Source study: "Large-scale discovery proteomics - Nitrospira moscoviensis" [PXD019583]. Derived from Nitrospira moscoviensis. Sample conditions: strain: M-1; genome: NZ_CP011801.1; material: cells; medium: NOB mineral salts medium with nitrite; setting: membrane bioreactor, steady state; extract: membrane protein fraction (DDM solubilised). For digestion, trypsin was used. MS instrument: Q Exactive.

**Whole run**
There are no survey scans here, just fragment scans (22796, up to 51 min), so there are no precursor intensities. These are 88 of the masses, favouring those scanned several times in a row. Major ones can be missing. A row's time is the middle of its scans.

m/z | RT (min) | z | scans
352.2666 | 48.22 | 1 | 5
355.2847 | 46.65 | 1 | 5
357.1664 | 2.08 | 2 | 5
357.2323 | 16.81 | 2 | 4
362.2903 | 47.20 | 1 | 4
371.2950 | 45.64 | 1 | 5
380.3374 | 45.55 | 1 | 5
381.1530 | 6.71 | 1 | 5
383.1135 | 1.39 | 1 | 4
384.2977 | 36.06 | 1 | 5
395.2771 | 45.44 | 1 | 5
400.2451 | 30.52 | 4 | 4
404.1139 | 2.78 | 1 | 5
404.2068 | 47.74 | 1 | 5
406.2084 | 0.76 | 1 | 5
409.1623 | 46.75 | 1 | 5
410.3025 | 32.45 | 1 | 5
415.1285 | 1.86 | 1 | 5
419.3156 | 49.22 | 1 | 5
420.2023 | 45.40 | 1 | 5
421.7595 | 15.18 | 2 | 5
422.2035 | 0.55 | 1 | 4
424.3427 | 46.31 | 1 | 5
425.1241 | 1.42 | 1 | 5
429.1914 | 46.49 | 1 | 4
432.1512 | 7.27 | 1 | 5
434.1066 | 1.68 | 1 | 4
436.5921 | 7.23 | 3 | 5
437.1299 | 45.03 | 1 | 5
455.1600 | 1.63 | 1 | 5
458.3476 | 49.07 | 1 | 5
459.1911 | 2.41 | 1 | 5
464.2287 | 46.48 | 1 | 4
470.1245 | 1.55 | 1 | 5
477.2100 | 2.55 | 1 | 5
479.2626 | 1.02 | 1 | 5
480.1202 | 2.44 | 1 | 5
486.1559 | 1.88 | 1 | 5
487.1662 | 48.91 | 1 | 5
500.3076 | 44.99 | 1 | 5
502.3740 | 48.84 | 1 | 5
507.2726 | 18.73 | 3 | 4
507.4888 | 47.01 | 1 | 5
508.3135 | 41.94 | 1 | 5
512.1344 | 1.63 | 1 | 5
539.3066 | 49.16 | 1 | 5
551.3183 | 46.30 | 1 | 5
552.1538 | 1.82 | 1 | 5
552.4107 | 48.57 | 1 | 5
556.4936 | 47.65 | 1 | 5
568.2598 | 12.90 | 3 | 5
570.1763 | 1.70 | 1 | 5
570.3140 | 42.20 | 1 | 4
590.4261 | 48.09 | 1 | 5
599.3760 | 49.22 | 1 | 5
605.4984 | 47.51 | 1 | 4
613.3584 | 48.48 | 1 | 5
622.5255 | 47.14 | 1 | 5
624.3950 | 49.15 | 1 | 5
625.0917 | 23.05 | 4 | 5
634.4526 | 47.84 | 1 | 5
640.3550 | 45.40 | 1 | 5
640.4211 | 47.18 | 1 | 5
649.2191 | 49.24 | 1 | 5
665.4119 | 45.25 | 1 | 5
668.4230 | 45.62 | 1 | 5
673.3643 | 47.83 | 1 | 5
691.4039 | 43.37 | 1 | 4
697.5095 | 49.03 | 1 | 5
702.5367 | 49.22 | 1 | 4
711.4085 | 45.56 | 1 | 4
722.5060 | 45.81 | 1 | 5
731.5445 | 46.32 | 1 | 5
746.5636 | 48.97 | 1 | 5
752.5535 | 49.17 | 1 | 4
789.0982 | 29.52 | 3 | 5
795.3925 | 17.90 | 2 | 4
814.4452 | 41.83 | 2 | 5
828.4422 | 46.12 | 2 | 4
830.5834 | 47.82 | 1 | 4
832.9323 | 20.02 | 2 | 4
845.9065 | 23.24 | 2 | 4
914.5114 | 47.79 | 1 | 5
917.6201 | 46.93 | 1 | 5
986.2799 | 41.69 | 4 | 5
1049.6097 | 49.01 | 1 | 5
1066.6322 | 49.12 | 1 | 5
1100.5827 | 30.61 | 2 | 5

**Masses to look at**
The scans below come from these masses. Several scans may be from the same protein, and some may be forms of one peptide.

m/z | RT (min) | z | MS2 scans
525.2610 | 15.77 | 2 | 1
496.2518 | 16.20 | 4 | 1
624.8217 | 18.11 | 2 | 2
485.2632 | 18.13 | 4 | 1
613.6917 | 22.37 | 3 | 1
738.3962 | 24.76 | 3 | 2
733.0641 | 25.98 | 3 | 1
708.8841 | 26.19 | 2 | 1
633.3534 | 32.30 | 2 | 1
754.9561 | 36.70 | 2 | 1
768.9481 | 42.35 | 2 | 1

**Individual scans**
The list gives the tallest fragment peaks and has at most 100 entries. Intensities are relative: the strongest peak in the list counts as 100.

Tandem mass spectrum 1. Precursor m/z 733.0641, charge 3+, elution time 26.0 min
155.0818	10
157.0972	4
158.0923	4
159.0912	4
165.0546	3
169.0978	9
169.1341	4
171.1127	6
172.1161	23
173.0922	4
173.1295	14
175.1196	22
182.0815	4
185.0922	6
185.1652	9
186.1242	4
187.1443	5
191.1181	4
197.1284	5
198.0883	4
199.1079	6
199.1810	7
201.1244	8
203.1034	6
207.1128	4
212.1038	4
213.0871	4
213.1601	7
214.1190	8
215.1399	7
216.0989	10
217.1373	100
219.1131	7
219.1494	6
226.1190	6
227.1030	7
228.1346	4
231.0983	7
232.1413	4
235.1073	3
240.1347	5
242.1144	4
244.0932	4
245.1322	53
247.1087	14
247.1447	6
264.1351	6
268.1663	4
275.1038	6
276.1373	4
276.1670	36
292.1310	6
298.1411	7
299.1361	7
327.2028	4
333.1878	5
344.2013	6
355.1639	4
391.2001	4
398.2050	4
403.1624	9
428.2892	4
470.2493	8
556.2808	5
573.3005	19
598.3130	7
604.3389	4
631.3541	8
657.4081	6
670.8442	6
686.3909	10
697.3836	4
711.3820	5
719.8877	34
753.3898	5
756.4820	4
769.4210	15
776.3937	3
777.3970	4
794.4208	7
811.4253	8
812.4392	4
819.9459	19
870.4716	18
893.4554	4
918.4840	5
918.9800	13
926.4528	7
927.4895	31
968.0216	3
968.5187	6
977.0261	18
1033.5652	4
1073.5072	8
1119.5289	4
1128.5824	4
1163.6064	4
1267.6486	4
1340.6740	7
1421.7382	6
Fragment assignments: 155.0818: int PG; 158.0923: y1-17; 169.0978: int PA; 169.1341: int VP-28; 173.1295: int TV-28; 175.1196: y1; 185.0922: int TT-18; 185.1652: int LV-28; 186.1242: int VN-28; 197.1284: int VP; 198.0883: int NT-18; 201.1244: int TV; 203.1034: int TT; 213.0871: int ET-18; 213.1601: int LV; 214.1190: int VN; 216.0989: int NT; 217.1373: a2; 231.0983: int ET; 245.1322: b2; 276.1670: y2; 298.1411: int PAE; 327.2028: int LVN; 344.2013: b3; 573.3005: y5; 686.3909: y6; 719.8877: y13^2; 769.4210: y14^2; 811.4253: y15-17^2; 819.9459: y15^2; 870.4716: y16^2; 918.4840: y17-18^2; 918.9800: y17-17^2; 927.4895: y17^2; 968.0216: y18-18^2; 968.5187: y18-17^2; 977.0261: y18^2; 1033.5652: y19^2; 1128.5824: y10; 1421.7382: y13-17
What it could be:
1. MLVNTTVPGRAEIEIPAETR [99%]

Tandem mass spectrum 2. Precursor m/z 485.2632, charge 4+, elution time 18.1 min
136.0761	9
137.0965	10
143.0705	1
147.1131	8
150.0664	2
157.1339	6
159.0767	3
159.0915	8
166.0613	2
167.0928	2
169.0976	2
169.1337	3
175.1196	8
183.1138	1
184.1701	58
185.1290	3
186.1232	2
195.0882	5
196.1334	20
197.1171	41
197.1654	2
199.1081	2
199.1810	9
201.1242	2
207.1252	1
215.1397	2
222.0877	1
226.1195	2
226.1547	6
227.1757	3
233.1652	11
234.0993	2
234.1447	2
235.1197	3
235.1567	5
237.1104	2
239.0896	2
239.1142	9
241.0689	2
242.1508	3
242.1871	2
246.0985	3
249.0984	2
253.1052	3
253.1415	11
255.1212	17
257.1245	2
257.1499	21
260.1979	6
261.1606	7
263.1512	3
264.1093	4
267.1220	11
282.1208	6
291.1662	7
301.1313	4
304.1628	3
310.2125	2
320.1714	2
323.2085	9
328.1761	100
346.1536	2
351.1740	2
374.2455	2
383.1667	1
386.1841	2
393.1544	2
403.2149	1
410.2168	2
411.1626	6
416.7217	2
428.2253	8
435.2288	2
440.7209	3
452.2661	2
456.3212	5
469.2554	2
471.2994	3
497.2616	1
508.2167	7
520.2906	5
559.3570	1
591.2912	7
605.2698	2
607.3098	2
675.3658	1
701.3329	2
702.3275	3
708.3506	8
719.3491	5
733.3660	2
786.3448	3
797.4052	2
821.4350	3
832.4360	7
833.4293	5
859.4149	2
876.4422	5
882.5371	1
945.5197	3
Fragment assignments: 136.0761: imm. Y; 147.1131: y1; 234.1447: y2; 264.1093: b3-18; 282.1208: b3; 291.1662: y3; 351.1740: y6-18^2; 383.1667: a4; 393.1544: b4-18; 410.2168: y4-18; 411.1626: b4; 416.7217: y7^2; 428.2253: y4; 440.7209: b8^2; 497.2616: b9^2; 508.2167: b5; 591.2912: y5; 605.2698: b6; 701.3329: y6-18; 702.3275: y6-17; 719.3491: y6; 733.3660: b7; 832.4360: y7; 945.5197: y8
What it could be:
1. GSHEPPKFIILQYHGSK [99%]

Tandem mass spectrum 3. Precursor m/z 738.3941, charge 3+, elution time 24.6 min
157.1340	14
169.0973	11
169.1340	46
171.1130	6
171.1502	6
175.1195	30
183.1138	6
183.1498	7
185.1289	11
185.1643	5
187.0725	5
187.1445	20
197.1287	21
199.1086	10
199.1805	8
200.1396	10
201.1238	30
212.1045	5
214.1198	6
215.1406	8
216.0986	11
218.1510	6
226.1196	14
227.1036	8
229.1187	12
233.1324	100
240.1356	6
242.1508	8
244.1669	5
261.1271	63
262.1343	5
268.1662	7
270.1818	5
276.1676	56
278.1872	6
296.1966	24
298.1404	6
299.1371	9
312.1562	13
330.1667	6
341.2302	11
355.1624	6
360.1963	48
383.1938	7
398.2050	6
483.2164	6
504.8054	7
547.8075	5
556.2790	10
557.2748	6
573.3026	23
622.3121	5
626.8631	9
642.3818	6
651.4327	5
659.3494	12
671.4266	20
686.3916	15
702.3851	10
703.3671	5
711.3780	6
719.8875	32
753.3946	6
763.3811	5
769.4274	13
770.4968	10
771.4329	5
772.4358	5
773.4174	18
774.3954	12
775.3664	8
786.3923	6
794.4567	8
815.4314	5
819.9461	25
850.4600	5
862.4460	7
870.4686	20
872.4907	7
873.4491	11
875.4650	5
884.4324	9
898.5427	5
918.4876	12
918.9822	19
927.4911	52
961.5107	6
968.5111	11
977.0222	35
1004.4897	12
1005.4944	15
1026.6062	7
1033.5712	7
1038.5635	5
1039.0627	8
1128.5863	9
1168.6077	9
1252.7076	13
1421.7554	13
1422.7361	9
Against scan 1, the neutral mass is about 15.99 Da heavier. The peaks in common include that scan's y10, y13^2, y14^2, y15^2, y16^2, y17^2, y18^2 and y19^2. Moved by the same mass: scan 1's b2 to 261.1271, b3 to 360.1963.
Fragment assignments: 169.0973: int PA; 175.1195: y1; 183.1138: int TV-18; 197.1287: b2-64; 201.1238: int TV; 214.1198: int VN; 216.0986: int NT; 233.1324: a2; 261.1271: b2; 276.1676: y2; 296.1966: b3-64; 298.1404: int PAE; 360.1963: b3; 556.2790: y5-17; 557.2748: b5-18; 573.3026: y5; 686.3916: y6; 711.3780: y13-17^2; 719.8875: y13^2; 769.4274: y14^2; 815.4314: y7; 819.9461: y15^2; 870.4686: y16^2; 918.4876: y17-18^2; 918.9822: y17-17^2; 927.4911: y17^2; 968.5111: y18-17^2; 977.0222: y18^2; 1033.5712: y19^2; 1128.5863: y10; 1421.7554: y13-17
What it could be:
1. M(+15.99)LVNTTVPGRAEIEIPAETR [99%]
Apparently also in the isolation window: DLTAKLEAEQNKVAALQQDK/3 at m/z 738.40, with 229.1187: b2; 330.1667: b3; 642.3818: b6; 702.3851: y6; 773.4174: y7; 872.4907: y8

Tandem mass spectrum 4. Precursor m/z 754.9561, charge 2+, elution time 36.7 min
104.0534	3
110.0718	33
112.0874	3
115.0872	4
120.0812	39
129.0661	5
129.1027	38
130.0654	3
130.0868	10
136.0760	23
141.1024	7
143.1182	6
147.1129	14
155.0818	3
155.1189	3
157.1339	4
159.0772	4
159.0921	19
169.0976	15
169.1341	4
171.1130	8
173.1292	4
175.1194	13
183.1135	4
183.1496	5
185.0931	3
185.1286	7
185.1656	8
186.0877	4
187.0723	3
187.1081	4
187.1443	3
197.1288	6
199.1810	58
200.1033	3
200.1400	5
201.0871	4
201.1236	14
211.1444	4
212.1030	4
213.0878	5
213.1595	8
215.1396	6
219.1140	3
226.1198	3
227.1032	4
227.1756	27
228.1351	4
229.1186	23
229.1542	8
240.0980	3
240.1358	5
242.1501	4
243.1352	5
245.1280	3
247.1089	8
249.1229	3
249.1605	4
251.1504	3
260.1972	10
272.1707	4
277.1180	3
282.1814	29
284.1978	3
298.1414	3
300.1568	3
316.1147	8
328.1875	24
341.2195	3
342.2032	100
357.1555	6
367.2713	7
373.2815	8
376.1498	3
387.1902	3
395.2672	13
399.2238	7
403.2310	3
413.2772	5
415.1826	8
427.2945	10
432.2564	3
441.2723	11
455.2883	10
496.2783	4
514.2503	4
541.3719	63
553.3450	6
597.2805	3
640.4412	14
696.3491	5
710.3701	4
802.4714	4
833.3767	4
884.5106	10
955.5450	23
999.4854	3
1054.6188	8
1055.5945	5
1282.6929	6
Fragment assignments: 129.1027: y1-18; 130.0868: y1-17; 147.1129: y1; 199.1810: a2; 227.1756: b2; 260.1972: y2; 282.1814: int PAL; 284.1978: int LVA; 300.1568: int VAE; 316.1147: int AED; 328.1875: int DLV; 342.2032: b3; 373.2815: y3; 395.2672: int PALL; 399.2238: int DLVA; 415.1826: int VAED; 427.2945: y4-17; 441.2723: int IDLV; 455.2883: b4; 541.3719: y5; 640.4412: y6; 884.5106: y8; 955.5450: y9; 1054.6188: y10
What it could be:
1. IIDLVAEDVPALLK [99%]

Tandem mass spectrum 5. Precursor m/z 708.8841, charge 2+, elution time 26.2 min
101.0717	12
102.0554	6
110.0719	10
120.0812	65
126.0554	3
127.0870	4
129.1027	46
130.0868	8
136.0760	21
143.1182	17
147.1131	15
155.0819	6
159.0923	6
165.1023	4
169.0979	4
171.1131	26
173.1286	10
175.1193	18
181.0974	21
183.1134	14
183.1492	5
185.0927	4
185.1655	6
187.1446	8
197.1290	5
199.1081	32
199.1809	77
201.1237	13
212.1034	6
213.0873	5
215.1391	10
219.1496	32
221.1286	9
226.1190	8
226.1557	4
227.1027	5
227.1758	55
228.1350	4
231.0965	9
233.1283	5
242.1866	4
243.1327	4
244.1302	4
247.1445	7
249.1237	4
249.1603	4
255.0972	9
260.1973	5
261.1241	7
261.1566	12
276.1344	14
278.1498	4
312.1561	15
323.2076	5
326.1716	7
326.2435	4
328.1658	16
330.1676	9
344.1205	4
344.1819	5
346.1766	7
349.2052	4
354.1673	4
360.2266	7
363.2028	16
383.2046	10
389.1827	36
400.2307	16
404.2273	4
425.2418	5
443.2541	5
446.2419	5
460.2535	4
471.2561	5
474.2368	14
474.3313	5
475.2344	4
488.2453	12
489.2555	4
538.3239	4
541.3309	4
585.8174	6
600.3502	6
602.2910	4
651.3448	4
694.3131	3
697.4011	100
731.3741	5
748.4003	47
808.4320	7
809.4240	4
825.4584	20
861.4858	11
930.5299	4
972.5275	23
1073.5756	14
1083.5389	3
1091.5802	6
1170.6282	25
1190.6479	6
Fragment assignments: 101.0717: imm. Q; 120.0812: imm. F; 175.1193: y1; 219.1496: a2; 247.1445: b2; 328.1658: int PTF-18; 346.1766: int PTF; 349.2052: y6^2; 383.2046: y3-17; 400.2307: y3; 404.2273: y7-18^2; 474.2368: int PTFQ; 585.8174: y10^2; 600.3502: y5; 697.4011: y6; 808.4320: y7-17; 825.4584: y7; 972.5275: y8; 1073.5756: y9; 1170.6282: y10
What it could be:
1. FVPTFQPSLPQR [99%]

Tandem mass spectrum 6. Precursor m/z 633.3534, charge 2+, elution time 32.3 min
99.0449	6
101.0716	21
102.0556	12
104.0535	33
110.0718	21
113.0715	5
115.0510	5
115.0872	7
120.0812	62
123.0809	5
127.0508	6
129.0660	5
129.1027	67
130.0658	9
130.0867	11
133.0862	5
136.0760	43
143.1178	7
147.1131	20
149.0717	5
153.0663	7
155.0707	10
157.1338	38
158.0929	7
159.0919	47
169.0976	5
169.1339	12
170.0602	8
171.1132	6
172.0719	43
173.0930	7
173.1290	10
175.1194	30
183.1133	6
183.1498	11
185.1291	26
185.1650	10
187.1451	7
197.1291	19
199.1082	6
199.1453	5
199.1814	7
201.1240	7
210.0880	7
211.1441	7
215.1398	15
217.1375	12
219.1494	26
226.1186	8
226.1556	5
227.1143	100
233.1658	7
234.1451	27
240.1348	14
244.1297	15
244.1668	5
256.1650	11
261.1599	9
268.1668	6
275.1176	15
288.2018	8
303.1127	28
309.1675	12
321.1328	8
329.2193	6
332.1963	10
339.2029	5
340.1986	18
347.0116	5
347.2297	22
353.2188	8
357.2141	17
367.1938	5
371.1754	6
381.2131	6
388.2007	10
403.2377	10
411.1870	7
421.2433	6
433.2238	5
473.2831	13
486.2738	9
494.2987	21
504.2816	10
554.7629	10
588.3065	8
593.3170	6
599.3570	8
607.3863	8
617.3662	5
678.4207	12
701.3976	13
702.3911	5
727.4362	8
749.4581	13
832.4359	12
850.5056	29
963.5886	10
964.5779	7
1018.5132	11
Fragment assignments: 104.0535: imm. M; 115.0510: b2; 120.0812: imm. F; 129.1027: y1-18; 130.0867: y1-17; 147.1131: y1; 172.0719: b3; 226.1186: int TAA-18; 234.1451: y2; 244.1297: int TAA; 256.1650: int AAL; 275.1176: a4; 303.1127: b4; 329.2193: y3-18; 332.1963: int ALF; 347.2297: y3; 357.2141: int ITAA; 403.2377: int AALF; 494.2987: y4; 607.3863: y5; 678.4207: y6; 749.4581: y7; 850.5056: y8; 963.5886: y9
What it could be:
1. GGGMITAALFLSK [99%]

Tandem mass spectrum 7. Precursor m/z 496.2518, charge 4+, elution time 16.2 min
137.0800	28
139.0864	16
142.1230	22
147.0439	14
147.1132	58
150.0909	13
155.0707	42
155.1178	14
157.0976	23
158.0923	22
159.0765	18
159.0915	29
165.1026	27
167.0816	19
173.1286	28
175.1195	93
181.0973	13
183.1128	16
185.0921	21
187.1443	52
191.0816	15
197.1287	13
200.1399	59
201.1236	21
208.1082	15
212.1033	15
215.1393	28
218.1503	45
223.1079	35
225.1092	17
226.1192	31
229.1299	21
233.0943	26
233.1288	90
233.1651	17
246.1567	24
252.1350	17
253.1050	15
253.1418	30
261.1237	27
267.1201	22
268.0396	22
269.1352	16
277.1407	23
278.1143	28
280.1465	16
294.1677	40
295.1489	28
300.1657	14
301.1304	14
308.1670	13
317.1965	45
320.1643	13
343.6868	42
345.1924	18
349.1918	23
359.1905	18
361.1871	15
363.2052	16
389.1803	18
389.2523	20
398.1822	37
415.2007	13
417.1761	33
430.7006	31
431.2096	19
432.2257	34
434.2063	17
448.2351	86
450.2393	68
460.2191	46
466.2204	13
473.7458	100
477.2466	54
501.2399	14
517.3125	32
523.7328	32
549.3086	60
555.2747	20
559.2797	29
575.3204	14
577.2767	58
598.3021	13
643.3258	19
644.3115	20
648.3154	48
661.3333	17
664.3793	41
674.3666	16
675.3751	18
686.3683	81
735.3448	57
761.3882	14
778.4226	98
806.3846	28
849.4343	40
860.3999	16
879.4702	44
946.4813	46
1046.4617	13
Fragment assignments: 158.0923: y1-17; 159.0915: imm. W; 173.1286: a2; 175.1195: y1; 181.0973: y3^2; 183.1128: b2-18; 201.1236: b2; 280.1465: y5^2; 361.1871: y3; 430.7006: y8^2; 466.2204: y9^2; 523.7328: y10^2; 559.2797: y5; 860.3999: y8; 1046.4617: y10
What it could be:
1. LSIHGELWDAVSDTPADR [85%]
2. other [15%]

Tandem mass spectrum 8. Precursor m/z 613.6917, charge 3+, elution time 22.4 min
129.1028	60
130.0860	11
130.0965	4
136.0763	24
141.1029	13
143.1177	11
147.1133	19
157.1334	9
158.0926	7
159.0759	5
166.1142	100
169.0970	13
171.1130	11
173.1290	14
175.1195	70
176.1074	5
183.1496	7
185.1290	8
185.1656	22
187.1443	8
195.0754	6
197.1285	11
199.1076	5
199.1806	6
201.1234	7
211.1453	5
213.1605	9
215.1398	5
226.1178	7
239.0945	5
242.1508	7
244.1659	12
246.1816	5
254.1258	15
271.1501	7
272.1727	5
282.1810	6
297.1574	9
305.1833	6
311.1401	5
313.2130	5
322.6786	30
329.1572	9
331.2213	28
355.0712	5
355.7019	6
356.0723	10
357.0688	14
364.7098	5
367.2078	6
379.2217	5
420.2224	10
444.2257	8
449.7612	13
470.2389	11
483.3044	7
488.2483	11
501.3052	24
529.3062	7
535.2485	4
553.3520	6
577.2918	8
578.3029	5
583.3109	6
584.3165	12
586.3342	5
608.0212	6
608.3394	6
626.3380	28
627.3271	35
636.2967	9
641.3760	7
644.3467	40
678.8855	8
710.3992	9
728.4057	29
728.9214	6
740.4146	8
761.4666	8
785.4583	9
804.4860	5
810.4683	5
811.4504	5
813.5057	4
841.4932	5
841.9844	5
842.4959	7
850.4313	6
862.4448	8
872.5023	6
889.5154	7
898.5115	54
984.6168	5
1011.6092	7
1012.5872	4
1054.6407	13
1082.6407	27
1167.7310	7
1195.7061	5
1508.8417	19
Fragment assignments: 143.1177: int IG-28; 157.1334: int LA-28; 158.0926: y1-17; 159.0759: int SA; 166.1142: y2^2; 171.1130: int IG; 173.1290: int SI-28; 175.1195: y1; 183.1496: int IP-28; 185.1290: int LA; 185.1656: int LV-28; 199.1076: int PT; 201.1234: int SI; 211.1453: int IP; 213.1605: int LV; 242.1508: int GLA; 254.1258: b2-17; 271.1501: b2; 282.1810: int AIP; 313.2130: y2-18; 322.6786: y5^2; 331.2213: y2; 355.7019: b7-18^2; 364.7098: b7^2; 367.2078: b3-17; 379.2217: y6^2; 449.7612: b9^2; 470.2389: int PTDR; 483.3044: b4; 608.0212: precursor-17^3; 626.3380: y5-18; 627.3271: y5-17; 641.3760: b6; 644.3467: y5; 678.8855: y13^2; 710.3992: b7-18; 728.4057: b7; 740.4146: y6-17; 810.4683: y7-18; 811.4504: y7-17; 841.4932: b8; 898.5115: b9; 1011.6092: b10; 1054.6407: a11; 1082.6407: b11; 1167.7310: a12; 1195.7061: b12; 1508.8417: b15
What it could be:
1. NRLVSASIGLAIPTDRR [99%]

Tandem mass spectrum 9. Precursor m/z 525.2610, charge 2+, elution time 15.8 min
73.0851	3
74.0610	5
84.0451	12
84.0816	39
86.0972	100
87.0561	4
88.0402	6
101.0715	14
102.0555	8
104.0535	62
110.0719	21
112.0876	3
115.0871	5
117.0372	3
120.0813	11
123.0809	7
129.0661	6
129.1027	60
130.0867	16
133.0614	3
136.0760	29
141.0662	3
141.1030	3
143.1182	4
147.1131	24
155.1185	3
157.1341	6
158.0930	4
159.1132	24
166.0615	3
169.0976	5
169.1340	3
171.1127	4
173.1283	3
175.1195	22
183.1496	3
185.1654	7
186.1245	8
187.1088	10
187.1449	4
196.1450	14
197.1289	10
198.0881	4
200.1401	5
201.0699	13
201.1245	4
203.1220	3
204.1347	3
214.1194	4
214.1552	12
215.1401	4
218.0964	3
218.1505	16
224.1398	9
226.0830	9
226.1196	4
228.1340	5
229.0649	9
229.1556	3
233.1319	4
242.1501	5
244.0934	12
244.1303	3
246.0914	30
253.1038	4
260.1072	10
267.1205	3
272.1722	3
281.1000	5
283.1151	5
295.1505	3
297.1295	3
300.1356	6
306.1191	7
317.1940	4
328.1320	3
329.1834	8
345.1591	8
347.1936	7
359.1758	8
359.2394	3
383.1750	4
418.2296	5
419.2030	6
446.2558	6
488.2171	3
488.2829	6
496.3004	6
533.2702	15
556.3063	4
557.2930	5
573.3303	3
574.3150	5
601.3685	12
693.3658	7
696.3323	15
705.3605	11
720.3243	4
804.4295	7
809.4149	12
Fragment assignments: 84.0451: imm. E-18; 84.0816: imm. K-17; 87.0561: imm. N; 101.0715: imm. Q; 102.0555: imm. E; 104.0535: imm. M; 129.1027: y1-18; 130.0867: y1-17; 147.1131: y1; 200.1401: y2-18; 201.1245: y2-17; 218.0964: a2; 218.1505: y2; 229.0649: b2-17; 246.0914: b2; 328.1320: b3-17; 329.1834: y3-18; 345.1591: b3; 347.1936: y3; 359.1758: int VMQ; 488.2171: int MQVE; 556.3063: y5-18; 557.2930: y5-17; 574.3150: y5; 705.3605: y6; 804.4295: y7
What it could be:
1. MNVMQVEAK [99%]
Apparently also in the isolation window: QLLYSEAAR/2 at m/z 525.78, with 175.1195: y1; 242.1501: b2; 317.1940: y3; 533.2702: y5; 696.3323: y6; 809.4149: y7

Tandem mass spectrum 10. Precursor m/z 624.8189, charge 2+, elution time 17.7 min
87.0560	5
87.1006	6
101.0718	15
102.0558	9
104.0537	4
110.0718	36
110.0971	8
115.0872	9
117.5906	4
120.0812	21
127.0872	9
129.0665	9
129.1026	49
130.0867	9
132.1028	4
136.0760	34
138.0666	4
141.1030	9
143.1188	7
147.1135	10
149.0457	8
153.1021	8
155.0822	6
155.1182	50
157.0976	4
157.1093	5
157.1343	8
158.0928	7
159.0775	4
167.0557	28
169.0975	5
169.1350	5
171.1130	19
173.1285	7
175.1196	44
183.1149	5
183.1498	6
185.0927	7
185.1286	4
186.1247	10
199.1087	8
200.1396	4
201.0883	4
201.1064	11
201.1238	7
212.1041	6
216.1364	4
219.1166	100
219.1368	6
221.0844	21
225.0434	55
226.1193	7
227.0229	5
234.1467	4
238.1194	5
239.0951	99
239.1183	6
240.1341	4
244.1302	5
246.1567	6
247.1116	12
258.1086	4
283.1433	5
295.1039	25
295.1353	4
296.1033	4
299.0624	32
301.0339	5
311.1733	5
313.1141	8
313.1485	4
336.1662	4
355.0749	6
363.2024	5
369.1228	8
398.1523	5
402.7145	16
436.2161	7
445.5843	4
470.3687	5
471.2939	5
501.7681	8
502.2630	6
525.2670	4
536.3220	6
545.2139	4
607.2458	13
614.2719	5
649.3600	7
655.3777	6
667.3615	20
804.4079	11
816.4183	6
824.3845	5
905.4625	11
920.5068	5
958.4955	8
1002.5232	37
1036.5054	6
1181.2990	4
Fragment assignments: 104.0537: imm. M; 110.0718: imm. H; 120.0812: imm. F; 157.1093: y1-18; 158.0928: y1-17; 175.1196: y1; 183.1149: b2-64; 219.1166: a2; 247.1116: b2; 336.1662: int PTH; 402.7145: y6^2; 501.7681: y8^2; 536.3220: y4; 667.3615: y5; 905.4625: y7; 1002.5232: y8
What it could be:
1. M(+15.99)VPTHMFLTR [99%]

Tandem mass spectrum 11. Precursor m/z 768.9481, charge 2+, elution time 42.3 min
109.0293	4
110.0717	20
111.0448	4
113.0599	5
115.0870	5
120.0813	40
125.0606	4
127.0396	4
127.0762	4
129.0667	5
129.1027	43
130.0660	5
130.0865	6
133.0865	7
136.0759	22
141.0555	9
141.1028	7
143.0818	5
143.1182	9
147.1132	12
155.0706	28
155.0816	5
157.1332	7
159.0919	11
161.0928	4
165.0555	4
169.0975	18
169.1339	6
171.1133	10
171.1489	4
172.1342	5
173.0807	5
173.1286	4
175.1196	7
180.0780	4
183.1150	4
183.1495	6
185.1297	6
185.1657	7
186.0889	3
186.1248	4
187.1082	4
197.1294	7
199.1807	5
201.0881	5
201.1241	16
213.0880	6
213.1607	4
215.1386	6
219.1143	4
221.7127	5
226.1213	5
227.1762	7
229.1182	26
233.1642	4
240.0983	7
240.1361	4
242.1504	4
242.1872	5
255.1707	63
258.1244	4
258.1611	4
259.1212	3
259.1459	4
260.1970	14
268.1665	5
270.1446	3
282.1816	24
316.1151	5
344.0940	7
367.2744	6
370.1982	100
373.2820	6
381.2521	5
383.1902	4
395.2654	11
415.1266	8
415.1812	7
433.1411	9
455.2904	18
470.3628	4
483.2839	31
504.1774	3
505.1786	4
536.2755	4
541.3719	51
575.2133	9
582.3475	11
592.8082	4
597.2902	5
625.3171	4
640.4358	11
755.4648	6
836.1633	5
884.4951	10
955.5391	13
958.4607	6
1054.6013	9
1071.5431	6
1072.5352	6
Compared with scan 4, this peptide measures about 27.98 Da heavier. Shared peaks include that scan's y1, y2, y3, y5, y6, y8, y9 and y10. Shifted by that mass: that scan's b4 to 483.2839.
Fragment assignments: 129.1027: y1-18; 130.0865: y1-17; 147.1132: y1; 227.1762: a2; 242.1872: y2-18; 255.1707: b2; 260.1970: y2; 268.1665: int VPA; 282.1816: int PAL; 316.1151: int AED; 370.1982: b3; 373.2820: y3; 381.2521: int VPAL; 383.1902: int DVPA; 395.2654: int PALL; 415.1812: int VAED; 483.2839: b4; 541.3719: y5; 582.3475: b5; 640.4358: y6; 755.4648: y7; 884.4951: y8; 955.5391: y9; 1054.6013: y10
What it could be:
1. (+27.99)-IIDLVAEDVPALLK [90%]

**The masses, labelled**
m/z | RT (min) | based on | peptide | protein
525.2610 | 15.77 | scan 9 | MNVMQVEAK | pepA
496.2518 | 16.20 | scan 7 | LSIHGELWDAVSDTPADR | Membrane-bound serine protease (A0A0K2G882)
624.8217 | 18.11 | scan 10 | M(+15.99)VPTHMFLTR | pdaD
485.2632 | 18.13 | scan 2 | GSHEPPKFIILQYHGSK | pepA
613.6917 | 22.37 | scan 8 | NRLVSASIGLAIPTDRR | pdaD
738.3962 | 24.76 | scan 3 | M(+15.99)LVNTTVPGRAEIEIPAETR | nrtB
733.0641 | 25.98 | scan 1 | MLVNTTVPGRAEIEIPAETR | nrtB
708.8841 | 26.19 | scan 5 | FVPTFQPSLPQR | epsC
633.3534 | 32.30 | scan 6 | GGGMITAALFLSK | pepA
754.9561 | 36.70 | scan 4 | IIDLVAEDVPALLK | Membrane-bound serine protease (A0A0K2G882)
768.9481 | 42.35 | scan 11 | (+27.99)-IIDLVAEDVPALLK | Membrane-bound serine protease (A0A0K2G882)

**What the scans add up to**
- Scans 2, 6 and 9: 3 peptides of Probable cytosol aminopeptidase (pepA, A0A0K2G6Y2). These scans cover residues 1-9, 242-258 and 444-456 of its 502 residues.
- Scans 4, 7 and 11: 2 peptides of Membrane-bound serine protease (NITMOv2_0376, A0A0K2G882). These scans cover residues 197-210 and 404-421 of its 446 residues.
- Scans 8 and 10: 2 peptides of Pyruvoyl-dependent arginine decarboxylase AaxB (pdaD, A0A0K2GIA2). These scans cover residues 1-10 and 78-94 of its 189 residues.